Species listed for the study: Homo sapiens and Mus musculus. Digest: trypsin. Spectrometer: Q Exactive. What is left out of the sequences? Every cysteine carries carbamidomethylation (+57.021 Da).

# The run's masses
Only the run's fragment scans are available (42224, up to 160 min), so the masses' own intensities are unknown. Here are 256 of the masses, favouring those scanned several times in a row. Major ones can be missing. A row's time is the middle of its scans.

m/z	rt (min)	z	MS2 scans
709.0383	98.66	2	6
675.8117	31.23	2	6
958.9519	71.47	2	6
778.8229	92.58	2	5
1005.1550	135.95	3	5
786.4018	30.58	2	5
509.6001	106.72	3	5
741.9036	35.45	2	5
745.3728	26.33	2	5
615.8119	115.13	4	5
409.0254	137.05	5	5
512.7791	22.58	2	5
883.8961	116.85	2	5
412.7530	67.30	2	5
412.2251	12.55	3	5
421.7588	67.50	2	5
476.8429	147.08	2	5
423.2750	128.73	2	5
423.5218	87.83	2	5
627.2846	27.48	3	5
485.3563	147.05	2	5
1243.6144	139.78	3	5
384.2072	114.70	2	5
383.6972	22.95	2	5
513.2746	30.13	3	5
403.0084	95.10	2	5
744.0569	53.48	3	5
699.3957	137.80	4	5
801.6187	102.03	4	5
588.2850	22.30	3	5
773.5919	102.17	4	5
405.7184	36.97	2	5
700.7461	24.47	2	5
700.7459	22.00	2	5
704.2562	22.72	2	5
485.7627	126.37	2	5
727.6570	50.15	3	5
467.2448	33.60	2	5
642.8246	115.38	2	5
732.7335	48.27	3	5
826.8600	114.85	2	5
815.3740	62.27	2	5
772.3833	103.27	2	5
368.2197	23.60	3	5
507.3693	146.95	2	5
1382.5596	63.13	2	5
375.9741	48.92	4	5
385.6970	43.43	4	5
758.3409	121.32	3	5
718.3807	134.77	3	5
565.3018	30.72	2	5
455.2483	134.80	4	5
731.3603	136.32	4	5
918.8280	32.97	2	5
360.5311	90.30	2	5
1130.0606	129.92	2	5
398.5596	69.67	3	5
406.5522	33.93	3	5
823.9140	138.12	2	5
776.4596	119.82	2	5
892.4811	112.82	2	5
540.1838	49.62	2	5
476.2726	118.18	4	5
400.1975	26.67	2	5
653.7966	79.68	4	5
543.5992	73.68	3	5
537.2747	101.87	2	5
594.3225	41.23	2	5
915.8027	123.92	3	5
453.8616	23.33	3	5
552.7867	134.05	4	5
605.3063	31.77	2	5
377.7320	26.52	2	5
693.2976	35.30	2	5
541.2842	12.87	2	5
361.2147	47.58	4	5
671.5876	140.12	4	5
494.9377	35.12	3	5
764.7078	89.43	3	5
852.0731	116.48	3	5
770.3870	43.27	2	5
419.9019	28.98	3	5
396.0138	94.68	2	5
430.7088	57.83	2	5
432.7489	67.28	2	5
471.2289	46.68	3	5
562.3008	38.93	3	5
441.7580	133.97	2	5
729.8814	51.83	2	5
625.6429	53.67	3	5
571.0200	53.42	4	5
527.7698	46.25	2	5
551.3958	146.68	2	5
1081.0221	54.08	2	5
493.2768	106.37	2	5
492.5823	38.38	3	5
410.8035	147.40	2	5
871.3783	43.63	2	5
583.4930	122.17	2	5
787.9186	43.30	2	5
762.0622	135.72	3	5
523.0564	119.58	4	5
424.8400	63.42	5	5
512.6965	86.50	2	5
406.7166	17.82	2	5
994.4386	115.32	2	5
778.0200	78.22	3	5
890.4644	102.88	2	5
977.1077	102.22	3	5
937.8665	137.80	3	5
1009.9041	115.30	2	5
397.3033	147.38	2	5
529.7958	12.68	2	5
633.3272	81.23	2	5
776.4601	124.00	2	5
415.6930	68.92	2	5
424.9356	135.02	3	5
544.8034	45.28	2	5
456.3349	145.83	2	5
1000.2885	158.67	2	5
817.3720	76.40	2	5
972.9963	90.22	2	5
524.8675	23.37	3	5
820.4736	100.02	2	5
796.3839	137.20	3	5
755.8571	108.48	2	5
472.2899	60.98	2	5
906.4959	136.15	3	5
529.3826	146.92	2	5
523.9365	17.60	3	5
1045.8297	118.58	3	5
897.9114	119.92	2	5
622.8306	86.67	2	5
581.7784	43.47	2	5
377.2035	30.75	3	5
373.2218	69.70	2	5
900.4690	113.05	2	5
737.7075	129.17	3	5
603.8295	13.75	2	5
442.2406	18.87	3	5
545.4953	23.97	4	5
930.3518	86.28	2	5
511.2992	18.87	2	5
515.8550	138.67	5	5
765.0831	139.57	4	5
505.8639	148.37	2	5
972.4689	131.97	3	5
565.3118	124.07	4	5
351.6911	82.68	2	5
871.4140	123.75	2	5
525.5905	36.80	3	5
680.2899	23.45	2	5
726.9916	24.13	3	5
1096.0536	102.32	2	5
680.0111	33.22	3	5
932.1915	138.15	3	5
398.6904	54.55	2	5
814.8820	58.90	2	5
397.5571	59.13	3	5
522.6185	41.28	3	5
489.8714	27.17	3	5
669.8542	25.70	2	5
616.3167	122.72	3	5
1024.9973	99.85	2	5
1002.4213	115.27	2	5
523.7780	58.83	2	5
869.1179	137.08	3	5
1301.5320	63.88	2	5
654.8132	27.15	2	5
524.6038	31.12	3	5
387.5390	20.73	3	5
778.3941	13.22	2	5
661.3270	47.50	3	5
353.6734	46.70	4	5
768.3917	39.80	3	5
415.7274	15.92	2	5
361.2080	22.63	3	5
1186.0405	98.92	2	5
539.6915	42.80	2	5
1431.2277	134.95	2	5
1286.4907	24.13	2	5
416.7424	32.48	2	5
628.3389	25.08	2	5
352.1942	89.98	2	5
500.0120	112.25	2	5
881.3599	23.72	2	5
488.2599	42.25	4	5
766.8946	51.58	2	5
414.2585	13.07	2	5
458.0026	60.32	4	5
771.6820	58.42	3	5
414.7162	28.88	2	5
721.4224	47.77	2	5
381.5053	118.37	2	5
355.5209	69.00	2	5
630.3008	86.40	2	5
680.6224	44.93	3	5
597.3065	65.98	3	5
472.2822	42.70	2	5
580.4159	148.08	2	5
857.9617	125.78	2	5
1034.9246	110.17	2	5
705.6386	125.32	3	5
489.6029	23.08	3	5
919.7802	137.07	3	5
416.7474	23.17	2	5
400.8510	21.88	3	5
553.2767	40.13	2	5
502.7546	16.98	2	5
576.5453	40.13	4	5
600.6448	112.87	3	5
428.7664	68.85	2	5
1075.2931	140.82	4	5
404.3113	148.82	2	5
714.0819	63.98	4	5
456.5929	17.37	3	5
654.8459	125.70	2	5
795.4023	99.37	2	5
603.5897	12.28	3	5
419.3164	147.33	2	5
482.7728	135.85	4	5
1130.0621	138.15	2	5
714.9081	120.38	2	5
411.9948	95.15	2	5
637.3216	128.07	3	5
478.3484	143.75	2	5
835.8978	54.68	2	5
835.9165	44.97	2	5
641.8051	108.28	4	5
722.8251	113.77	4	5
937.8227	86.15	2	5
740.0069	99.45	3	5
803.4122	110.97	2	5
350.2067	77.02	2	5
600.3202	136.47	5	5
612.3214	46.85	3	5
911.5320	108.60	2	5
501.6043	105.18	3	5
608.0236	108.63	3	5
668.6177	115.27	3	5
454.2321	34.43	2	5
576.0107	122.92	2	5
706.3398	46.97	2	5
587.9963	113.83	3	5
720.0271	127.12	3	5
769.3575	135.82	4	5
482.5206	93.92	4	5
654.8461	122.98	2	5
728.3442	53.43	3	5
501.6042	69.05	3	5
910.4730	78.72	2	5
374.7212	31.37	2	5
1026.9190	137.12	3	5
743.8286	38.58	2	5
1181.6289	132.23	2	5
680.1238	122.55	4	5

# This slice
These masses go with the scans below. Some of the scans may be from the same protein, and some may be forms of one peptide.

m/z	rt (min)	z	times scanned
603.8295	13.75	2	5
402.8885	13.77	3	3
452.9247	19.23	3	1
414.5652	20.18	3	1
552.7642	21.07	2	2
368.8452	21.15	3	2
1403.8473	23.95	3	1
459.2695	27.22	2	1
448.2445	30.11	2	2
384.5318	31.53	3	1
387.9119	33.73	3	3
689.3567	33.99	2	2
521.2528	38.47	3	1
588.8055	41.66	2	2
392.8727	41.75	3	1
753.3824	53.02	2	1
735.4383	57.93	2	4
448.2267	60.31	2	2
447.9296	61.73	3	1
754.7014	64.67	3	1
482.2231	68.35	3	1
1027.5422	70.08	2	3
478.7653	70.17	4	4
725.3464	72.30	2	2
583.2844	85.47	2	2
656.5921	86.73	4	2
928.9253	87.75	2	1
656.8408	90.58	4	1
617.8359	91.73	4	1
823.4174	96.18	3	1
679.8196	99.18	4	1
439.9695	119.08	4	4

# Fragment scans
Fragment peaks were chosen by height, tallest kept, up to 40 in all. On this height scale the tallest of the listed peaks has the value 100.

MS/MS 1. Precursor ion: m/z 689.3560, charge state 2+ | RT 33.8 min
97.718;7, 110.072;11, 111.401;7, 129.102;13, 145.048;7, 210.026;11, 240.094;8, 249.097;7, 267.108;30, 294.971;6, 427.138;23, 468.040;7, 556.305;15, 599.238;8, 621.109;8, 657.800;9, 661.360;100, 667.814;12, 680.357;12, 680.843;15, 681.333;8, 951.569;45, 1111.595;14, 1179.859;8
Matches:
- EHCPAGQPVKVR (60%)
Source protein: Pre-mRNA-processing-splicing factor 8 (PRPF8, Q6P2Q9), if the peptide is right
Marked peaks: 110.072 -> immonium H | 249.097 -> b2-H2O | 267.108 -> b2 | 427.138 -> b3 | 556.305 -> y10++ | 680.357 -> p-H2O++ | 680.843 -> p-NH3++ | 951.569 -> y9 | 1111.595 -> y10

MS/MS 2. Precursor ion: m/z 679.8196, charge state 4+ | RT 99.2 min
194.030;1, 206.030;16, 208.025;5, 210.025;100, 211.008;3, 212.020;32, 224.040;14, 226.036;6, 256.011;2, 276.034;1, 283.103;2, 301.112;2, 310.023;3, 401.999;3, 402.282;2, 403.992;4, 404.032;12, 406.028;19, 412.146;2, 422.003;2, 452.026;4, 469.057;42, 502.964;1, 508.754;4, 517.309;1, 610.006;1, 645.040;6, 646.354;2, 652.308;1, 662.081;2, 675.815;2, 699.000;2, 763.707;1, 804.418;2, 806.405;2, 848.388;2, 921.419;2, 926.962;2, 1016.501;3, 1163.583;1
Matches:
- QDGQFSVLFTKCDSSPDSAEDVRK (90%)
Source protein: Alpha-2-HS-glycoprotein (AHSG, P12763, Bos taurus), a common contaminant
Marked peaks: 283.103 -> b3-H2O | 301.112 -> b3 | 402.282 -> y3 | 412.146 -> b4-NH3 | 508.754 -> y9++ | 517.309 -> y4 | 646.354 -> y5 | 652.308 -> y17+++ | 804.418 -> y7 | 921.419 -> y16++ | 1016.501 -> y9

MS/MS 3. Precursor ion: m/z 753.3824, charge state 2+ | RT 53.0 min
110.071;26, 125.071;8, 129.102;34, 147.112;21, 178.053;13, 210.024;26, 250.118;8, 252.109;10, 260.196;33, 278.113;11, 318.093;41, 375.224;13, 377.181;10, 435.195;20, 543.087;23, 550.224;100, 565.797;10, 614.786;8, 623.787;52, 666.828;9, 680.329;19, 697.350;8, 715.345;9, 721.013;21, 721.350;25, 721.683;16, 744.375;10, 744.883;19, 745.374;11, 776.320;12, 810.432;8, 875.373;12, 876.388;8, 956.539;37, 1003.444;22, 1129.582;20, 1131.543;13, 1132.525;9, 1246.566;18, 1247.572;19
Matches:
- RYDDPEVQKDIK (99%)
Source protein: Stress-70 protein, mitochondrial (HSPA9, P38646)
Marked peaks: 129.102 -> y1-H2O | 147.112 -> y1 | 260.196 -> y2 | 375.224 -> y3 | 435.195 -> b3 | 550.224 -> b4 | 614.786 -> b10-H2O++ | 623.787 -> b10++ | 680.329 -> b11++ | 697.350 -> int PEVQKD | 744.375 -> p-H2O++ | 776.320 -> b6 | 956.539 -> y8 | 1003.444 -> b8 | 1131.543 -> b9 | 1246.566 -> b10 | 1247.572 -> b10 isotope

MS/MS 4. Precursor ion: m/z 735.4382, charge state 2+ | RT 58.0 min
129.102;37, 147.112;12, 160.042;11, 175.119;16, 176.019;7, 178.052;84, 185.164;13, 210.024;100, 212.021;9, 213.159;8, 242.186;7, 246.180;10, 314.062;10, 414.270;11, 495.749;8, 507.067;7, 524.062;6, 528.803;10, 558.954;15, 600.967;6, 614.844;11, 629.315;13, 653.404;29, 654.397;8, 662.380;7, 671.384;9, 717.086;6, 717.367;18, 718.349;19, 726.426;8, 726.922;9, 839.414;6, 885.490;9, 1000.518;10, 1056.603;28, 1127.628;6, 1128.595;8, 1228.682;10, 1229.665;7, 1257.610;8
Matches:
- KLTAPQKELSQVK (99%)
Source protein: Tuftelin-interacting protein 11 (TFIP11, Q9UBB9)
Marked peaks: 129.102 -> y1-H2O | 147.112 -> y1 | 242.186 -> b2 | 246.180 -> y2 | 414.270 -> b4 | 528.803 -> y9++ | 614.844 -> y11++ | 662.380 -> b12++ | 671.384 -> y12++ | 726.426 -> p-H2O++ | 726.922 -> p-NH3++ | 1056.603 -> y9 | 1127.628 -> y10 | 1228.682 -> y11

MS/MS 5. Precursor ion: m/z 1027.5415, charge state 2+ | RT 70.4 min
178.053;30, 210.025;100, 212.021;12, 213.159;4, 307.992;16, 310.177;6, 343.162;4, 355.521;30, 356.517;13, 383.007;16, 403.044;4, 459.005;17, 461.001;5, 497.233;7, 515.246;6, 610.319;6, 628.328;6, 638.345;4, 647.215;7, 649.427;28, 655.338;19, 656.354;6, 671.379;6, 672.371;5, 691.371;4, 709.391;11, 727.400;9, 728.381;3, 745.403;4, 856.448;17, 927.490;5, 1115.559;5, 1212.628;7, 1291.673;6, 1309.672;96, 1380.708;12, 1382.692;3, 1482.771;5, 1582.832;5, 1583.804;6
Matches:
- LVSTATTAPPSTAPSGPGSVQK (90%)
Source protein: Transcription initiation factor TFIID subunit 6 (TAF6, P49848)
Marked peaks: 213.159 -> b2 | 655.338 -> y14++ | 656.354 -> b7-H2O | 672.371 -> y7 | 727.400 -> b8-H2O | 745.403 -> b8 | 856.448 -> y9 | 927.490 -> y10 | 1115.559 -> y12 | 1212.628 -> y13 | 1291.673 -> y14-H2O | 1309.672 -> y14 | 1380.708 -> y15 | 1382.692 -> b15 | 1582.832 -> y17

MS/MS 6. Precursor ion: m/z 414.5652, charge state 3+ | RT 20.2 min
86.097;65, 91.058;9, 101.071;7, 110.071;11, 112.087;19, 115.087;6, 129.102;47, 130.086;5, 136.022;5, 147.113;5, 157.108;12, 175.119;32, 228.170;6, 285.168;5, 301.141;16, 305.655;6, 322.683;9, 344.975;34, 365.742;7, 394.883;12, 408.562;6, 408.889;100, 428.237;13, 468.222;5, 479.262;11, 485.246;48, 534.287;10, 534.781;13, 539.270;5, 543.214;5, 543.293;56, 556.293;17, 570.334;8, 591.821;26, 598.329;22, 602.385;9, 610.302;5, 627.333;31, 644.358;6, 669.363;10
Matches:
- RQEAIAQNRR (99%)
Source protein: Pre-mRNA-processing-splicing factor 8 (PRPF8, Q6P2Q9)
Marked peaks: 86.097 -> immonium L/I | 101.071 -> immonium Q | 112.087 -> immonium R-NH3 | 157.108 -> y1-H2O | 175.119 -> y1 | 285.168 -> b2 | 322.683 -> y5++ | 408.562 -> p-H2O+++ | 408.889 -> p-NH3+++ | 428.237 -> y3-NH3 | 468.222 -> b4-NH3 | 479.262 -> y8++ | 485.246 -> b4 | 534.287 -> b9++ | 534.781 -> y9-NH3++ | 543.293 -> y9++ | 556.293 -> y4-NH3 | 570.334 -> a5 | 598.329 -> b5 | 627.333 -> y5-NH3 | 644.358 -> y5 | 669.363 -> b6

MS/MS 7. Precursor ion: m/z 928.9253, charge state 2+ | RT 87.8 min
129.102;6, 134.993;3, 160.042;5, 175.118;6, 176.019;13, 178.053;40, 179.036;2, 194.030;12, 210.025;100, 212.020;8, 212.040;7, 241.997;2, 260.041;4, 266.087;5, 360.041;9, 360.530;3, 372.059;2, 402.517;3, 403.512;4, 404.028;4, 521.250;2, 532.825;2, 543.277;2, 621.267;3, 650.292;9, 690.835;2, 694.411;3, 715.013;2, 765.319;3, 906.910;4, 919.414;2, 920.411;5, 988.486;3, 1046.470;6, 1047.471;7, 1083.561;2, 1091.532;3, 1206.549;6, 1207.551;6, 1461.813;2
Matches:
- TAQCFLRVDDESMQR at M+1 (85%)
Source protein: Pre-mRNA-processing-splicing factor 8 (PRPF8, Q6P2Q9)
Marked peaks: 175.118 -> y1 | 521.250 -> y4 | 650.292 -> y5 | 765.319 -> y6 | 919.414 -> p-H2O++ | 1091.532 -> b9 | 1206.549 -> b10 | 1207.551 -> b10 isotope

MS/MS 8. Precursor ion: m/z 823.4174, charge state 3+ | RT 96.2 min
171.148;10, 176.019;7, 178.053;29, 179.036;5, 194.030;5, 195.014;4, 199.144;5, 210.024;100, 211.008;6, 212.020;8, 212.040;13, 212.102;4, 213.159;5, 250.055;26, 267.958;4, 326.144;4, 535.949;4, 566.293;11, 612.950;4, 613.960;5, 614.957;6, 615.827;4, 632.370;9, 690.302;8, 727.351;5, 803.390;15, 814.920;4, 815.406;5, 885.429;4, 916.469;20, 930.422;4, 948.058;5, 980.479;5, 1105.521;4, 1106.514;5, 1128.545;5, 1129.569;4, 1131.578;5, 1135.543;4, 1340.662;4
Matches:
- VVN(+0.98)QGTGKDLDPNNVIIEQEER (65%)
- VVNQ(+0.98)GTGKDLDPNNVIIEQEER (15%)
Source protein: Zinc finger CCHC domain-containing protein 17 (ZCCHC17, Q9NP64), if the peptide is right
Marked peaks for the leading candidate: 171.148 -> a2 | 199.144 -> b2 | 326.144 -> int PNN | 690.302 -> y5 | 727.351 -> b14++ | 803.390 -> y6 | 916.469 -> y7 | 1128.545 -> b11 | 1129.569 -> y9 | 1135.543 -> y20++ | 1340.662 -> y11

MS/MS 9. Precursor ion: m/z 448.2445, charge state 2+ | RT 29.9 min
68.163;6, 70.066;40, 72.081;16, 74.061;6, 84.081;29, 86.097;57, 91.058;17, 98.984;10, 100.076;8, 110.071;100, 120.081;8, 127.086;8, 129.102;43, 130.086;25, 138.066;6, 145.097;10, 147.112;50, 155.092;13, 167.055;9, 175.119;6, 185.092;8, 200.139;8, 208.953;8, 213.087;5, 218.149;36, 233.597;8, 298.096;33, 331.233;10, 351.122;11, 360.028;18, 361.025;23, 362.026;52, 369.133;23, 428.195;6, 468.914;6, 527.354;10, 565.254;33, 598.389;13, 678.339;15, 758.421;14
Matches:
- HCAPVLAK (99%)
Source protein: Transcription initiation factor TFIID subunit 6 (TAF6, P49848)
Marked peaks: 70.066 -> immonium P | 72.081 -> immonium V | 84.081 -> immonium K-NH3 | 86.097 -> immonium L/I | 110.071 -> immonium H | 129.102 -> y1-H2O | 130.086 -> y1-NH3 | 147.112 -> y1 | 200.139 -> y2-H2O | 218.149 -> y2 | 233.597 -> b4++ | 298.096 -> b2 | 331.233 -> y3 | 351.122 -> b3-H2O | 369.133 -> b3 | 428.195 -> int CAPV | 527.354 -> y5 | 565.254 -> b5 | 598.389 -> y6 | 678.339 -> b6 | 758.421 -> y7

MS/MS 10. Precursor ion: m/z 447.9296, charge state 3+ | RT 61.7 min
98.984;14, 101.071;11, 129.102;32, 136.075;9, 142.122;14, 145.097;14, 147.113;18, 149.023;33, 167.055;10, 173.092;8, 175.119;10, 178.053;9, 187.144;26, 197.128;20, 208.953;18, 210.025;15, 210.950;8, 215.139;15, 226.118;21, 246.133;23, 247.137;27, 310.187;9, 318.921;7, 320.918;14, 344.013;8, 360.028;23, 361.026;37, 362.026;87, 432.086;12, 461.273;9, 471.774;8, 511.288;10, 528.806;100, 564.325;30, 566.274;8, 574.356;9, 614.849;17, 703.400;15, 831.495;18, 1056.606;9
Against scan 4, this peptide measures about 128.09 Da lighter. Shared peaks include scan 4's y1, y9, y9++ and y11++.
Matches:
- LTAPQKELSQVK (99%)
Source protein: Tuftelin-interacting protein 11 (TFIP11, Q9UBB9)
Marked peaks: 101.071 -> immonium Q | 129.102 -> y1-H2O | 147.113 -> y1 | 187.144 -> a2 | 197.128 -> b2-H2O | 215.139 -> b2 | 461.273 -> y4 | 511.288 -> b5 | 528.806 -> y9++ | 564.325 -> y10++ | 574.356 -> y5 | 614.849 -> y11++ | 703.400 -> y6 | 831.495 -> y7 | 1056.606 -> y9

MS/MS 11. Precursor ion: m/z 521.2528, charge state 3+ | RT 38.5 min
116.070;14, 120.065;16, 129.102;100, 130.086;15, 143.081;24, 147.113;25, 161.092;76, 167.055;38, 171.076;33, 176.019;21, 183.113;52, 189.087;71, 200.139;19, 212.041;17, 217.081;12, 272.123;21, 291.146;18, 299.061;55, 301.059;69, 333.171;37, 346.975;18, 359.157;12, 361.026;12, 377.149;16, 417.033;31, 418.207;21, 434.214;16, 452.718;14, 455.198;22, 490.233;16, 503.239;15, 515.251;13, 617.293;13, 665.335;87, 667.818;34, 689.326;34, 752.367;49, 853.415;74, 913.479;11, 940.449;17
Matches:
- QVTDAETKPKSPCT (90%)
Source protein: Mitotic checkpoint protein BUB3 (BUB3, O43684)
Marked peaks: 120.065 -> y1 | 200.139 -> a2 | 377.149 -> y3 | 515.251 -> b5 | 617.293 -> y11++ | 667.818 -> y12++ | 689.326 -> y6

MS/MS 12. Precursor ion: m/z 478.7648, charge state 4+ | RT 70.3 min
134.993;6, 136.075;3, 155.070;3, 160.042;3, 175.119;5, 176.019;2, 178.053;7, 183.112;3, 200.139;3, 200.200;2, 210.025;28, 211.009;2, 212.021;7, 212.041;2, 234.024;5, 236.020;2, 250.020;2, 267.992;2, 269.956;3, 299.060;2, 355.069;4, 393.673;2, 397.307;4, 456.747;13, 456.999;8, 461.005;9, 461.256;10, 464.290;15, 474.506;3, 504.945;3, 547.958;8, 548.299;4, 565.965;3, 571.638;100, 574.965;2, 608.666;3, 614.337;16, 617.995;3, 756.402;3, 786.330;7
Matches:
- AKAERENADIIREQIR (90%)
Source protein: ATPase family AAA domain-containing protein 3A (ATAD3A, Q9NVI7) (or a close relative)
Marked peaks: 175.119 -> y1 | 183.112 -> b2-NH3 | 200.139 -> b2 | 461.005 -> y15++++ | 461.256 -> y15++++ isotope | 464.290 -> y7++ | 474.506 -> p-NH3++++ | 504.945 -> y12+++ | 547.958 -> y13+++ | 571.638 -> y14+++ | 614.337 -> y10++

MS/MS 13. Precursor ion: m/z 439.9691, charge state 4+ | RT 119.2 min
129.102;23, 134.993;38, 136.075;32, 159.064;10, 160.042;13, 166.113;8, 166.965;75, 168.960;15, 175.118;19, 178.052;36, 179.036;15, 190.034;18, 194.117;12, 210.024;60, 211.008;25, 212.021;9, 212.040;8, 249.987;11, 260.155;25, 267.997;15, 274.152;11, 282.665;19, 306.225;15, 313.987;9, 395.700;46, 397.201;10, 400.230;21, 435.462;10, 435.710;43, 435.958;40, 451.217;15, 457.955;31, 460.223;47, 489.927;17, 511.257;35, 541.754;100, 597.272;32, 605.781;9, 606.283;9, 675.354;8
Matches:
- RKDFQYEAMQERR (99%)
Source protein: Tuftelin-interacting protein 11 (TFIP11, Q9UBB9)
Marked peaks: 136.075 -> immonium Y | 166.113 -> y2++ | 175.118 -> y1 | 274.152 -> b4++ | 395.700 -> y6++ | 400.230 -> b3 | 435.462 -> p-H2O++++ | 435.710 -> p-NH3++++ | 435.958 -> p-NH3++++ isotope | 451.217 -> y7-H2O++ | 460.223 -> y7++ | 541.754 -> y8++ | 597.272 -> y9-NH3++ | 605.781 -> y9++ | 606.283 -> y9++ isotope | 675.354 -> b5

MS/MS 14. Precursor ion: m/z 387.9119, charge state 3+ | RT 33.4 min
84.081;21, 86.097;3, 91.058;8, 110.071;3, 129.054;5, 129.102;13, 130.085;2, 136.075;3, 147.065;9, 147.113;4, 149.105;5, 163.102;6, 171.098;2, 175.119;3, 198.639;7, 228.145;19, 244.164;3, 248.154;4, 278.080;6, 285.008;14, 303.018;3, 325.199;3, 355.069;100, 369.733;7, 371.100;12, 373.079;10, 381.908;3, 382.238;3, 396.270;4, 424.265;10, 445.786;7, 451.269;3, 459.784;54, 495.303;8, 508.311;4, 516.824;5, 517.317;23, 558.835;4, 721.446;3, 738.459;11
Matches: none found

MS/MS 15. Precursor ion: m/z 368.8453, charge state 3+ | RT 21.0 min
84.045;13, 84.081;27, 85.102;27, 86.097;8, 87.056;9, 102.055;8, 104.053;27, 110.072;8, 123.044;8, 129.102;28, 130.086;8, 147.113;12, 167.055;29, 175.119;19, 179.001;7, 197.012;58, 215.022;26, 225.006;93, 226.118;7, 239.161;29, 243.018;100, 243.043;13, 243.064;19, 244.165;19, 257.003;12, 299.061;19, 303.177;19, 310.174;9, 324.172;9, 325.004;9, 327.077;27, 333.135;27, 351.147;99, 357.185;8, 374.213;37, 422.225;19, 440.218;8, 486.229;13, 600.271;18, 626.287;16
Matches:
- REAENMAQR (90%)
Source protein: Tuftelin-interacting protein 11 (TFIP11, Q9UBB9)
Marked peaks: 84.045 -> immonium E-H2O | 87.056 -> immonium N | 102.055 -> immonium E | 104.053 -> immonium M | 175.119 -> y1 | 303.177 -> y2 | 357.185 -> b3 | 374.213 -> y3 | 486.229 -> b4 | 600.271 -> b5

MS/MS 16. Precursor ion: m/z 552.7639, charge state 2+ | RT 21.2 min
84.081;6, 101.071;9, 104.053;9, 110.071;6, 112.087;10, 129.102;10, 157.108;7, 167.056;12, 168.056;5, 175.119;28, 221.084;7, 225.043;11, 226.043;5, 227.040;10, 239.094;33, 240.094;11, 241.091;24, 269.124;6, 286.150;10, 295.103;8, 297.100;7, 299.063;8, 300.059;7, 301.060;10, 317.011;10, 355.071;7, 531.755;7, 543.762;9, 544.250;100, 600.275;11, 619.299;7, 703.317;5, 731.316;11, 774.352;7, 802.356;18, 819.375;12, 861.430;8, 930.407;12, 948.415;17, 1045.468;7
Matches:
- REAENMAQR (99%)
Source protein: Tuftelin-interacting protein 11 (TFIP11, Q9UBB9)
Marked peaks: 101.071 -> immonium Q | 104.053 -> immonium M | 112.087 -> immonium R-NH3 | 157.108 -> y1-H2O | 175.119 -> y1 | 269.124 -> b2-NH3 | 286.150 -> b2 | 543.762 -> p-H2O++ | 544.250 -> p-NH3++ | 600.275 -> b5 | 619.299 -> y5 | 703.317 -> a6 | 731.316 -> b6 | 774.352 -> a7 | 802.356 -> b7 | 819.375 -> y7 | 930.407 -> b8 | 948.415 -> y8

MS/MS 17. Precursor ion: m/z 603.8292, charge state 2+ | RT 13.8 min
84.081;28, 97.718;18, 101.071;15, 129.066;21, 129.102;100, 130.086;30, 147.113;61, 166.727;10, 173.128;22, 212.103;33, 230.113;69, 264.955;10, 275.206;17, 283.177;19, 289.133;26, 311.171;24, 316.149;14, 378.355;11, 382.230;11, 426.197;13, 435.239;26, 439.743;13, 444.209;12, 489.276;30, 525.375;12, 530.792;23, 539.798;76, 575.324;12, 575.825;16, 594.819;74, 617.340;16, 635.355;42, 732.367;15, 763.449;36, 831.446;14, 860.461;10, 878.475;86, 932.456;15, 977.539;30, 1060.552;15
Matches:
- GATVDKTVCKK (99%)
Source protein: Pre-mRNA-processing-splicing factor 8 (PRPF8, Q6P2Q9)
Marked peaks: 84.081 -> immonium K-NH3 | 101.071 -> a2 | 129.066 -> b2 | 129.102 -> y1-H2O | 130.086 -> y1-NH3 | 147.113 -> y1 | 212.103 -> b3-H2O | 230.113 -> b3 | 275.206 -> y2 | 289.133 -> int CK | 311.171 -> b4-H2O | 316.149 -> int TVD | 382.230 -> y6++ | 426.197 -> b5-H2O | 435.239 -> y3 | 439.743 -> y7++ | 444.209 -> b5 | 489.276 -> y8++ | 530.792 -> y9-H2O++ | 539.798 -> y9++ | 575.324 -> y10++ | 575.825 -> y10++ isotope | 594.819 -> p-H2O++ | 617.340 -> y5-H2O | 635.355 -> y5 | 763.449 -> y6 | 860.461 -> y7-H2O | 878.475 -> y7 | 932.456 -> b9 | 977.539 -> y8 | 1060.552 -> b10

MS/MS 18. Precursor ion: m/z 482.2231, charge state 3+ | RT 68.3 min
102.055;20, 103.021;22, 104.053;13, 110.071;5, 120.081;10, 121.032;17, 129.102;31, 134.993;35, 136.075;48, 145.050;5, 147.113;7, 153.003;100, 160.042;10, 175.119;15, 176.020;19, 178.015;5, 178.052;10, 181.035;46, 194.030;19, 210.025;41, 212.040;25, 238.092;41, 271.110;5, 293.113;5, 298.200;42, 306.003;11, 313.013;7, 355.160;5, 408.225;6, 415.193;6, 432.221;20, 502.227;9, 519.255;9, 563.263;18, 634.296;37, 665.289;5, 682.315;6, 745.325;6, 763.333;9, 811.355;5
Matches:
- KDFQYEAMQER (99%)
Source protein: Tuftelin-interacting protein 11 (TFIP11, Q9UBB9)
Marked peaks: 102.055 -> immonium E | 104.053 -> immonium M | 120.081 -> immonium F | 136.075 -> immonium Y | 175.119 -> y1 | 415.193 -> y3-NH3 | 432.221 -> y3 | 502.227 -> b4-NH3 | 519.255 -> b4 | 563.263 -> y4 | 634.296 -> y5 | 665.289 -> b5-NH3 | 682.315 -> b5 | 745.325 -> y6-H2O | 763.333 -> y6 | 811.355 -> b6

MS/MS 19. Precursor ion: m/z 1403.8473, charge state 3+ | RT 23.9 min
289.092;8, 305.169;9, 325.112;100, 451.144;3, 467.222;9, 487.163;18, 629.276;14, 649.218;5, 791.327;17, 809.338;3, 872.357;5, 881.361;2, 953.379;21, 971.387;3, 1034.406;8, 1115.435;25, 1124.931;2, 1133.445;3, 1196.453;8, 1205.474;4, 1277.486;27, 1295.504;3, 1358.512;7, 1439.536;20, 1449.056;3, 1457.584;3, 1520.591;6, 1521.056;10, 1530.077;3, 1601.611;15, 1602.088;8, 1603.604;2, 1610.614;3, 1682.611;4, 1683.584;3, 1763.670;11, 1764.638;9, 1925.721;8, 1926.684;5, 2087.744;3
Matches: no confident match

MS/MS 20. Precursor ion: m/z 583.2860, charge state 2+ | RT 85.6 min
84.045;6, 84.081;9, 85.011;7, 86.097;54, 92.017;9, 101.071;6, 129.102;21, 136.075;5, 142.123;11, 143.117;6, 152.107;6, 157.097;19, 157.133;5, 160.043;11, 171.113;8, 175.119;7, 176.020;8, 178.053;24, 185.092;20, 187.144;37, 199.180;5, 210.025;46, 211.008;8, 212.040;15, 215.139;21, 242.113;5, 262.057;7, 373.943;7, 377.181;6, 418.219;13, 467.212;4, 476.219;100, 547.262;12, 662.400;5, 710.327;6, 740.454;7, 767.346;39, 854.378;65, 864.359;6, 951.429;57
Matches:
- LTPSGYEWGR (99%)
Source protein: Pre-mRNA-processing-splicing factor 8 (PRPF8, Q6P2Q9)
Marked peaks: 84.045 -> immonium E-H2O | 86.097 -> immonium L/I | 136.075 -> immonium Y | 157.097 -> int PS-CO | 175.119 -> y1 | 185.092 -> int PS | 187.144 -> a2 | 215.139 -> b2 | 242.113 -> int PSG | 418.219 -> y3 | 467.212 -> y8-H2O++ | 476.219 -> y8++ | 547.262 -> y4 | 710.327 -> y5 | 767.346 -> y6 | 854.378 -> y7 | 951.429 -> y8

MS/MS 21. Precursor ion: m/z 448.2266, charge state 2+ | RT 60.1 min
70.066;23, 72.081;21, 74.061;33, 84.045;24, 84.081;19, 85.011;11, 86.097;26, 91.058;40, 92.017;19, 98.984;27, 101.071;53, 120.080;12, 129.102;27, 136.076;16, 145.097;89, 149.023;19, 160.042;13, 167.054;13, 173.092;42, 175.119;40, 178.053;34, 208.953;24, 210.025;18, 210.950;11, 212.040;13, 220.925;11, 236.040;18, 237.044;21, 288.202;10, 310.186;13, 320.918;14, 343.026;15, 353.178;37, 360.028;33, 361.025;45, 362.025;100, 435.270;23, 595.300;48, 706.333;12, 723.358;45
Matches:
- TAQCFLR (99%)
Source protein: Pre-mRNA-processing-splicing factor 8 (PRPF8, Q6P2Q9)
Marked peaks: 74.061 -> a1 | 84.045 -> immonium Q-NH3 | 86.097 -> immonium L/I | 101.071 -> immonium Q | 120.080 -> immonium F | 145.097 -> a2 | 173.092 -> b2 | 175.119 -> y1 | 288.202 -> y2 | 435.270 -> y3 | 595.300 -> y4 | 706.333 -> y5-NH3 | 723.358 -> y5

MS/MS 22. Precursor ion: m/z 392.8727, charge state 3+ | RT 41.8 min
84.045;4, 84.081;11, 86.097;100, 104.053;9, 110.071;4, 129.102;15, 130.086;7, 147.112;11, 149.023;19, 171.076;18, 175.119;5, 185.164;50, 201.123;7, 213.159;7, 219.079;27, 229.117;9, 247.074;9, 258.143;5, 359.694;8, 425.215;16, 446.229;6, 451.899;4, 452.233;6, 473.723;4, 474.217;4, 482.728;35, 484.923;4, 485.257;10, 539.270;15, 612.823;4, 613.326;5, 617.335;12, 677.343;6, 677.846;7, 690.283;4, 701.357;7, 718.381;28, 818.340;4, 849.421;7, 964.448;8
Matches:
- VIDMTGREQK (99%)
Source protein: Tuftelin-interacting protein 11 (TFIP11, Q9UBB9)
Marked peaks: 84.045 -> immonium E-H2O | 84.081 -> immonium K-NH3 | 86.097 -> immonium L/I | 104.053 -> immonium M | 129.102 -> y1-H2O | 130.086 -> y1-NH3 | 147.112 -> y1 | 185.164 -> a2 | 201.123 -> int ID-CO | 213.159 -> b2 | 219.079 -> int DM-CO | 229.117 -> int ID | 247.074 -> int DM | 258.143 -> y2-NH3 | 359.694 -> y6++ | 425.215 -> y7++ | 473.723 -> y8-H2O++ | 474.217 -> y8-NH3++ | 482.728 -> y8++ | 539.270 -> y9++ | 617.335 -> y5 | 701.357 -> y6-NH3 | 718.381 -> y6 | 849.421 -> y7 | 964.448 -> y8

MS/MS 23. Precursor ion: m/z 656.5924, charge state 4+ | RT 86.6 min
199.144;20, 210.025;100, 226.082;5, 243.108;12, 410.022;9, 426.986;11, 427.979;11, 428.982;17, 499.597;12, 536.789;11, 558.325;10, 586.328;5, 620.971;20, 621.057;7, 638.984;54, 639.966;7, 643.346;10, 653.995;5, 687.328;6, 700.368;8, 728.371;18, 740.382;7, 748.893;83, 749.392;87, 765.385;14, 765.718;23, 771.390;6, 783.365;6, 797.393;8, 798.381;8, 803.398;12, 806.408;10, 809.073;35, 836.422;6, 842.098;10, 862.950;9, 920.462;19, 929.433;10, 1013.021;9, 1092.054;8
Matches:
- VVNQGTGKDLDPNNVIIEQEERR (99%)
Source protein: Zinc finger CCHC domain-containing protein 17 (ZCCHC17, Q9NP64)
Marked peaks: 199.144 -> b2 | 499.597 -> y12+++ | 536.789 -> y8++ | 586.328 -> y9++ | 643.346 -> y10++ | 700.368 -> y11++ | 728.371 -> y19+++ | 740.382 -> y12-NH3++ | 748.893 -> y12++ | 749.392 -> y12++ isotope | 806.408 -> y13++ | 809.073 -> y21+++ | 842.098 -> y22+++ | 862.950 -> y14++ | 920.462 -> y15++ | 1013.021 -> y17++ | 1092.054 -> y19++

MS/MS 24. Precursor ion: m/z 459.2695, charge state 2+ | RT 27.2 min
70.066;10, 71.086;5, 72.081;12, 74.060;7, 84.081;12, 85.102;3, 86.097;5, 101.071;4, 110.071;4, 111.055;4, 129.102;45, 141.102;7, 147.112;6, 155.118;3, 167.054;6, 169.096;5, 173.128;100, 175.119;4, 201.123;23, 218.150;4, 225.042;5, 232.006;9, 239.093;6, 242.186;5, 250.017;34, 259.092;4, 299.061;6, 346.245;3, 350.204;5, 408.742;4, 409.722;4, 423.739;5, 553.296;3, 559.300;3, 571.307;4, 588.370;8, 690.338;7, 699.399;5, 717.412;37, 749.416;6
Matches:
- TVEELKAK (99%)
Source protein: Tuftelin-interacting protein 11 (TFIP11, Q9UBB9)
Marked peaks: 72.081 -> immonium V | 74.060 -> a1 | 84.081 -> immonium K-NH3 | 86.097 -> immonium L/I | 129.102 -> y1-H2O | 147.112 -> y1 | 173.128 -> a2 | 201.123 -> b2 | 218.150 -> y2 | 242.186 -> int LK | 259.092 -> int EE | 346.245 -> y3 | 350.204 -> y6-H2O++ | 408.742 -> y7++ | 588.370 -> y5 | 699.399 -> y6-H2O | 717.412 -> y6

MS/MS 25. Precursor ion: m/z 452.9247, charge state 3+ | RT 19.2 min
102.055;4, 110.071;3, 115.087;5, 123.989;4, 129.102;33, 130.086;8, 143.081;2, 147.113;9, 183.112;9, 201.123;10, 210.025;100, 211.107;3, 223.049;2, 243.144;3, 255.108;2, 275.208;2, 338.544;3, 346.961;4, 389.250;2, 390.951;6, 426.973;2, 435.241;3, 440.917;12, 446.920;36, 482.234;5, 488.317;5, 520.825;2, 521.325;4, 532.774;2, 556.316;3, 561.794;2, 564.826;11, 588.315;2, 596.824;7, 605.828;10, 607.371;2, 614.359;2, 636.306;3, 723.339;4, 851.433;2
Matches:
- EVDRPGSKVNKK (99%)
Source protein: Large ribosomal subunit protein uL3 (RPL3, P39023)
Marked peaks: 102.055 -> a1 | 129.102 -> y1-H2O | 130.086 -> y1-NH3 | 147.113 -> y1 | 201.123 -> a2 | 211.107 -> b2-H2O | 275.208 -> y2 | 338.544 -> y9+++ | 389.250 -> y3 | 446.920 -> p-H2O+++ | 482.234 -> b4-H2O | 488.317 -> y4 | 532.774 -> b10-H2O++ | 556.316 -> y10-NH3++ | 564.826 -> y10++ | 596.824 -> b11-H2O++ | 605.828 -> b11++ | 614.359 -> y11++ | 636.306 -> b6-H2O | 723.339 -> b7-H2O | 851.433 -> b8-H2O

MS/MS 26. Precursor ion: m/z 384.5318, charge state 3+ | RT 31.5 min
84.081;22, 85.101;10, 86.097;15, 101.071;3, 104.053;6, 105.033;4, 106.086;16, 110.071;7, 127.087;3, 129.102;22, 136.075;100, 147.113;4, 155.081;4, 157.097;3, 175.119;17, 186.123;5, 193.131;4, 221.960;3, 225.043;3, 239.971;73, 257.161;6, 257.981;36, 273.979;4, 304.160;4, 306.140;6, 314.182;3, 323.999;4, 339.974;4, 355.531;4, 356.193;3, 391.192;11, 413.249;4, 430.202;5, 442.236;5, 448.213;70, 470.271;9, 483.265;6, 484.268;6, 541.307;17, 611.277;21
Matches:
- GKGAVGAYGSER (99%)
Source protein: Tuftelin-interacting protein 11 (TFIP11, Q9UBB9)
Marked peaks: 84.081 -> immonium K-NH3 | 129.102 -> int VG-CO | 136.075 -> immonium Y | 157.097 -> int VG | 175.119 -> y1 | 186.123 -> b2 | 257.161 -> int KGA | 304.160 -> y2 | 306.140 -> y5++ | 314.182 -> b4 | 391.192 -> y3 | 413.249 -> b5 | 430.202 -> y4-H2O | 448.213 -> y4 | 470.271 -> b6 | 541.307 -> b7 | 611.277 -> y5

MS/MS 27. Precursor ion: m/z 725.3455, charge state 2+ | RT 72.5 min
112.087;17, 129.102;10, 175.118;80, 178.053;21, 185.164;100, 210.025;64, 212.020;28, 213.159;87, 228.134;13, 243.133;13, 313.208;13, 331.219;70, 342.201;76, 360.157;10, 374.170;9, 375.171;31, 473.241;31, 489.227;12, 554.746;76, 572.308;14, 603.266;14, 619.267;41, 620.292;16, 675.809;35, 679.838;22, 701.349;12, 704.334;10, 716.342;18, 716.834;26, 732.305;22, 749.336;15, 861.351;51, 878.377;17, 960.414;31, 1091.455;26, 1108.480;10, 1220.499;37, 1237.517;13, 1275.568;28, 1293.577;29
Matches:
- VLEMVEECERR (99%)
Source protein: Tuftelin-interacting protein 11 (TFIP11, Q9UBB9)
Marked peaks: 112.087 -> immonium R-NH3 | 175.118 -> y1 | 185.164 -> a2 | 213.159 -> b2 | 243.133 -> int LE | 313.208 -> y2-H2O | 331.219 -> y2 | 342.201 -> b3 | 360.157 -> int EMV | 374.170 -> int LEM | 375.171 -> y5++ | 473.241 -> b4 | 489.227 -> y7++ | 554.746 -> y8++ | 572.308 -> b5 | 603.266 -> y4-NH3 | 619.267 -> y9++ | 620.292 -> y4 | 675.809 -> y10++ | 701.349 -> b6 | 716.342 -> p-H2O++ | 716.834 -> p-NH3++ | 732.305 -> y5-NH3 | 749.336 -> y5 | 861.351 -> y6-NH3 | 878.377 -> y6 | 960.414 -> y7-NH3 | 1091.455 -> y8-NH3 | 1108.480 -> y8 | 1220.499 -> y9-NH3 | 1237.517 -> y9 | 1275.568 -> b10

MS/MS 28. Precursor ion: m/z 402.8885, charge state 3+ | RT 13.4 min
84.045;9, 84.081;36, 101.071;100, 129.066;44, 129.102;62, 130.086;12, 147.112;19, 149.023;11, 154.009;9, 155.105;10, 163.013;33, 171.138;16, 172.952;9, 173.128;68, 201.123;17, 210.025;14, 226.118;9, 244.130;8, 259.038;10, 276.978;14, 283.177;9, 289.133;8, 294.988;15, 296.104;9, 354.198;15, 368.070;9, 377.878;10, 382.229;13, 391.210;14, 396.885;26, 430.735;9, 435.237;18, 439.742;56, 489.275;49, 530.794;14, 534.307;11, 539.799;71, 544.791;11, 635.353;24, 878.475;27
The same neutral mass as scan 17, in a different charge state and at about the same time. The peaks in common include scan 17's y1, y3, y5, y6++, y7, y7++, y8++ and y9++.
Matches:
- GATVDKTVCKK (99%)
Source protein: Pre-mRNA-processing-splicing factor 8 (PRPF8, Q6P2Q9)
Marked peaks: 84.081 -> immonium K-NH3 | 101.071 -> a2 | 129.066 -> b2 | 129.102 -> y1-H2O | 130.086 -> y1-NH3 | 147.112 -> y1 | 173.128 -> int TV-CO | 201.123 -> int TV | 244.130 -> int DK | 289.133 -> int CK | 382.229 -> y6++ | 396.885 -> p-H2O+++ | 430.735 -> y7-H2O++ | 435.237 -> y3 | 439.742 -> y7++ | 489.275 -> y8++ | 530.794 -> y9-H2O++ | 534.307 -> y4 | 539.799 -> y9++ | 635.353 -> y5 | 878.475 -> y7

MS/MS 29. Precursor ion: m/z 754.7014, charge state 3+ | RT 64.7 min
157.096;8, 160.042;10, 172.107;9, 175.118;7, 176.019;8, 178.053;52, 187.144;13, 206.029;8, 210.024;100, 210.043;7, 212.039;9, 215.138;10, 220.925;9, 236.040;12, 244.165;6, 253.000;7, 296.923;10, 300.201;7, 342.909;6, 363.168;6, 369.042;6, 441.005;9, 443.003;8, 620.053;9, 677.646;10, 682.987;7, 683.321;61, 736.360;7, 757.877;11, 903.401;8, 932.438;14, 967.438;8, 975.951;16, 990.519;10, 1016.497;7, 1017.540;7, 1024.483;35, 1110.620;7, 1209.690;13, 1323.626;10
Matches:
- LTPSGYEWGRQNTDKGNNPK (90%)
Source protein: Pre-mRNA-processing-splicing factor 8 (PRPF8, Q6P2Q9)
Marked peaks: 187.144 -> a2 | 215.138 -> b2 | 244.165 -> y2 | 683.321 -> y18+++ | 757.877 -> y13++ | 932.438 -> y16++ | 967.438 -> y17-NH3++ | 975.951 -> y17++ | 1024.483 -> y18++

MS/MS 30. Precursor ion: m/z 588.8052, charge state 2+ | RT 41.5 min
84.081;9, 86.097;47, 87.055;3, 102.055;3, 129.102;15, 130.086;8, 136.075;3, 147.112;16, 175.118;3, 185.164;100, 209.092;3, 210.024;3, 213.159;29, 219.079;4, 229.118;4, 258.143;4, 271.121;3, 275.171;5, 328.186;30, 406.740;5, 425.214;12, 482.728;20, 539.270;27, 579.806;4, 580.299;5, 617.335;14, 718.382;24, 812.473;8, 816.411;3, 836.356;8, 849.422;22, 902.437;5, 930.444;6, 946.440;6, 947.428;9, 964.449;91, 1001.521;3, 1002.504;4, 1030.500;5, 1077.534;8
The same neutral mass as scan 22, at another charge and at about the same time. Recurring here: scan 22's y1, y5, y6, y7, y7++, y8, y8++ and y9++.
Matches:
- VIDMTGREQK (99%)
Source protein: Tuftelin-interacting protein 11 (TFIP11, Q9UBB9)
Marked peaks: 84.081 -> immonium K-NH3 | 86.097 -> immonium L/I | 102.055 -> immonium E | 129.102 -> y1-H2O | 130.086 -> y1-NH3 | 147.112 -> y1 | 185.164 -> a2 | 213.159 -> b2 | 229.118 -> int ID | 258.143 -> y2-NH3 | 275.171 -> y2 | 328.186 -> b3 | 425.214 -> y7++ | 482.728 -> y8++ | 539.270 -> y9++ | 617.335 -> y5 | 718.382 -> y6 | 849.422 -> y7 | 902.437 -> b8 | 946.440 -> y8-H2O | 947.428 -> y8-NH3 | 964.449 -> y8 | 1002.504 -> a9 | 1030.500 -> b9 | 1077.534 -> y9

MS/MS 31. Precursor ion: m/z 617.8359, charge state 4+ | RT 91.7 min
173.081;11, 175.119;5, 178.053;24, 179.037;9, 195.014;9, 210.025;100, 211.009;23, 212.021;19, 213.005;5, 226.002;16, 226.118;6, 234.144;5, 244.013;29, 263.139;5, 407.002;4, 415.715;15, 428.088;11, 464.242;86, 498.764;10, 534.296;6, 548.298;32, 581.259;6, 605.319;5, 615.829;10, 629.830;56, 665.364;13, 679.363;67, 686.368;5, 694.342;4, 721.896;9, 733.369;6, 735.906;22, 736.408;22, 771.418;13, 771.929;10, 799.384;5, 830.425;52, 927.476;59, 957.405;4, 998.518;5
Matches: not identified

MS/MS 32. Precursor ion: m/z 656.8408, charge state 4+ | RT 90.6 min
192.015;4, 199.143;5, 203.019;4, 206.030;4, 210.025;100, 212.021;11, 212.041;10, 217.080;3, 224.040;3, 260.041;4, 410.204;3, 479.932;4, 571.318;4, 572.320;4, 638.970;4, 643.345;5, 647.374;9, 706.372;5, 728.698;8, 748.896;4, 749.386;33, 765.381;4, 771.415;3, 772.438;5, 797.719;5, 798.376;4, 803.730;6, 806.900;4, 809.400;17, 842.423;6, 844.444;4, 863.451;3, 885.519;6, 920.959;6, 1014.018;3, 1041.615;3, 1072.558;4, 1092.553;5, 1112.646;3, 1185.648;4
Compared with scan 23, this peptide measures about 0.99 Da heavier. The peaks in common include that scan's b2 and y10++. Moved by the same mass, divided by the ion's charge: that scan's y12++ to 749.386, y13++ to 806.900, y14++ to 863.451, y15++ to 920.959, y19++ to 1092.553.
Matches:
- VVNQGTGKDLDPN(+0.98)NVIIEQEERR (85%)
Source protein: Zinc finger CCHC domain-containing protein 17 (ZCCHC17, Q9NP64)
Marked peaks: 199.143 -> b2 | 643.345 -> y10++ | 728.698 -> y19+++ | 749.386 -> y12++ | 798.376 -> y13-NH3++ | 806.900 -> y13++ | 809.400 -> y21+++ | 842.423 -> y22+++ | 863.451 -> y14++ | 920.959 -> y15++ | 1072.558 -> y8 | 1092.553 -> y19++

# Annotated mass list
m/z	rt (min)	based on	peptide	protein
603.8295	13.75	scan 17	GATVDKTVCKK	PRPF8
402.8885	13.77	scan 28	GATVDKTVCKK	PRPF8
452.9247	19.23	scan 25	EVDRPGSKVNKK	RPL3
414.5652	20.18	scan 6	RQEAIAQNRR	PRPF8
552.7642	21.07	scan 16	REAENMAQR	TFIP11
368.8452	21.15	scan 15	REAENMAQR	TFIP11
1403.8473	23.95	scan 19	no label	-
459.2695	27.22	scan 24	TVEELKAK	TFIP11
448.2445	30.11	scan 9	HCAPVLAK	TAF6
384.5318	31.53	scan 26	GKGAVGAYGSER	TFIP11
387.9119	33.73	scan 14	no label	-
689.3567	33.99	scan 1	EHCPAGQPVKVR (uncertain)	PRPF8, if the peptide is right
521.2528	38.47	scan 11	QVTDAETKPKSPCT	BUB3
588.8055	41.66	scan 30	VIDMTGREQK	TFIP11
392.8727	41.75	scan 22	VIDMTGREQK	TFIP11
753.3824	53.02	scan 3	RYDDPEVQKDIK	HSPA9
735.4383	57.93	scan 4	KLTAPQKELSQVK	TFIP11
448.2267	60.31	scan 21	TAQCFLR	PRPF8
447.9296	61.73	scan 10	LTAPQKELSQVK	TFIP11
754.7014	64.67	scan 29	LTPSGYEWGRQNTDKGNNPK	PRPF8
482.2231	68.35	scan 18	KDFQYEAMQER	TFIP11
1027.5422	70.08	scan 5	LVSTATTAPPSTAPSGPGSVQK	TAF6
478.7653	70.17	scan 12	AKAERENADIIREQIR	ATAD3A (or a close relative)
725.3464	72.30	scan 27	VLEMVEECERR	TFIP11
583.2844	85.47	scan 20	LTPSGYEWGR	PRPF8
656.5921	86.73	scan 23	VVNQGTGKDLDPNNVIIEQEERR	ZCCHC17
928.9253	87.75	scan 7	TAQCFLRVDDESMQR at M+1	PRPF8
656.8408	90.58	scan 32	VVNQGTGKDLDPN(+0.98)NVIIEQEERR	ZCCHC17
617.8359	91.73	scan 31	no label	-
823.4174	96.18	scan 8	VVN(+0.98)QGTGKDLDPNNVIIEQEER (uncertain)	ZCCHC17, if the peptide is right
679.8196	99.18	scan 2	QDGQFSVLFTKCDSSPDSAEDVRK	AHSG of Bos taurus, a contaminant
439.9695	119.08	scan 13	RKDFQYEAMQERR	TFIP11

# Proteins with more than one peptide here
- Scans 4, 10, 13, 15, 16, 18, 22, 24, 26, 27 and 30: 9 peptides of Tuftelin-interacting protein 11 (TFIP11, Q9UBB9). These scans cover residues 186-197, 242-249, 255-277, 376-386 and 740-760 of its 837 residues.
- Scans 5 and 9: 2 peptides of Transcription initiation factor TFIID subunit 6 (TAF6, P49848). These scans cover residues 430-437 and 584-605 of its 677 residues.
- Scans 6, 7, 17, 20, 21, 28 and 29: 6 peptides of Pre-mRNA-processing-splicing factor 8 (PRPF8, Q6P2Q9). These scans cover residues 764-774, 1225-1239, 1393-1402 and 2230-2249 of its 2335 residues. Scan 1 may belong here too.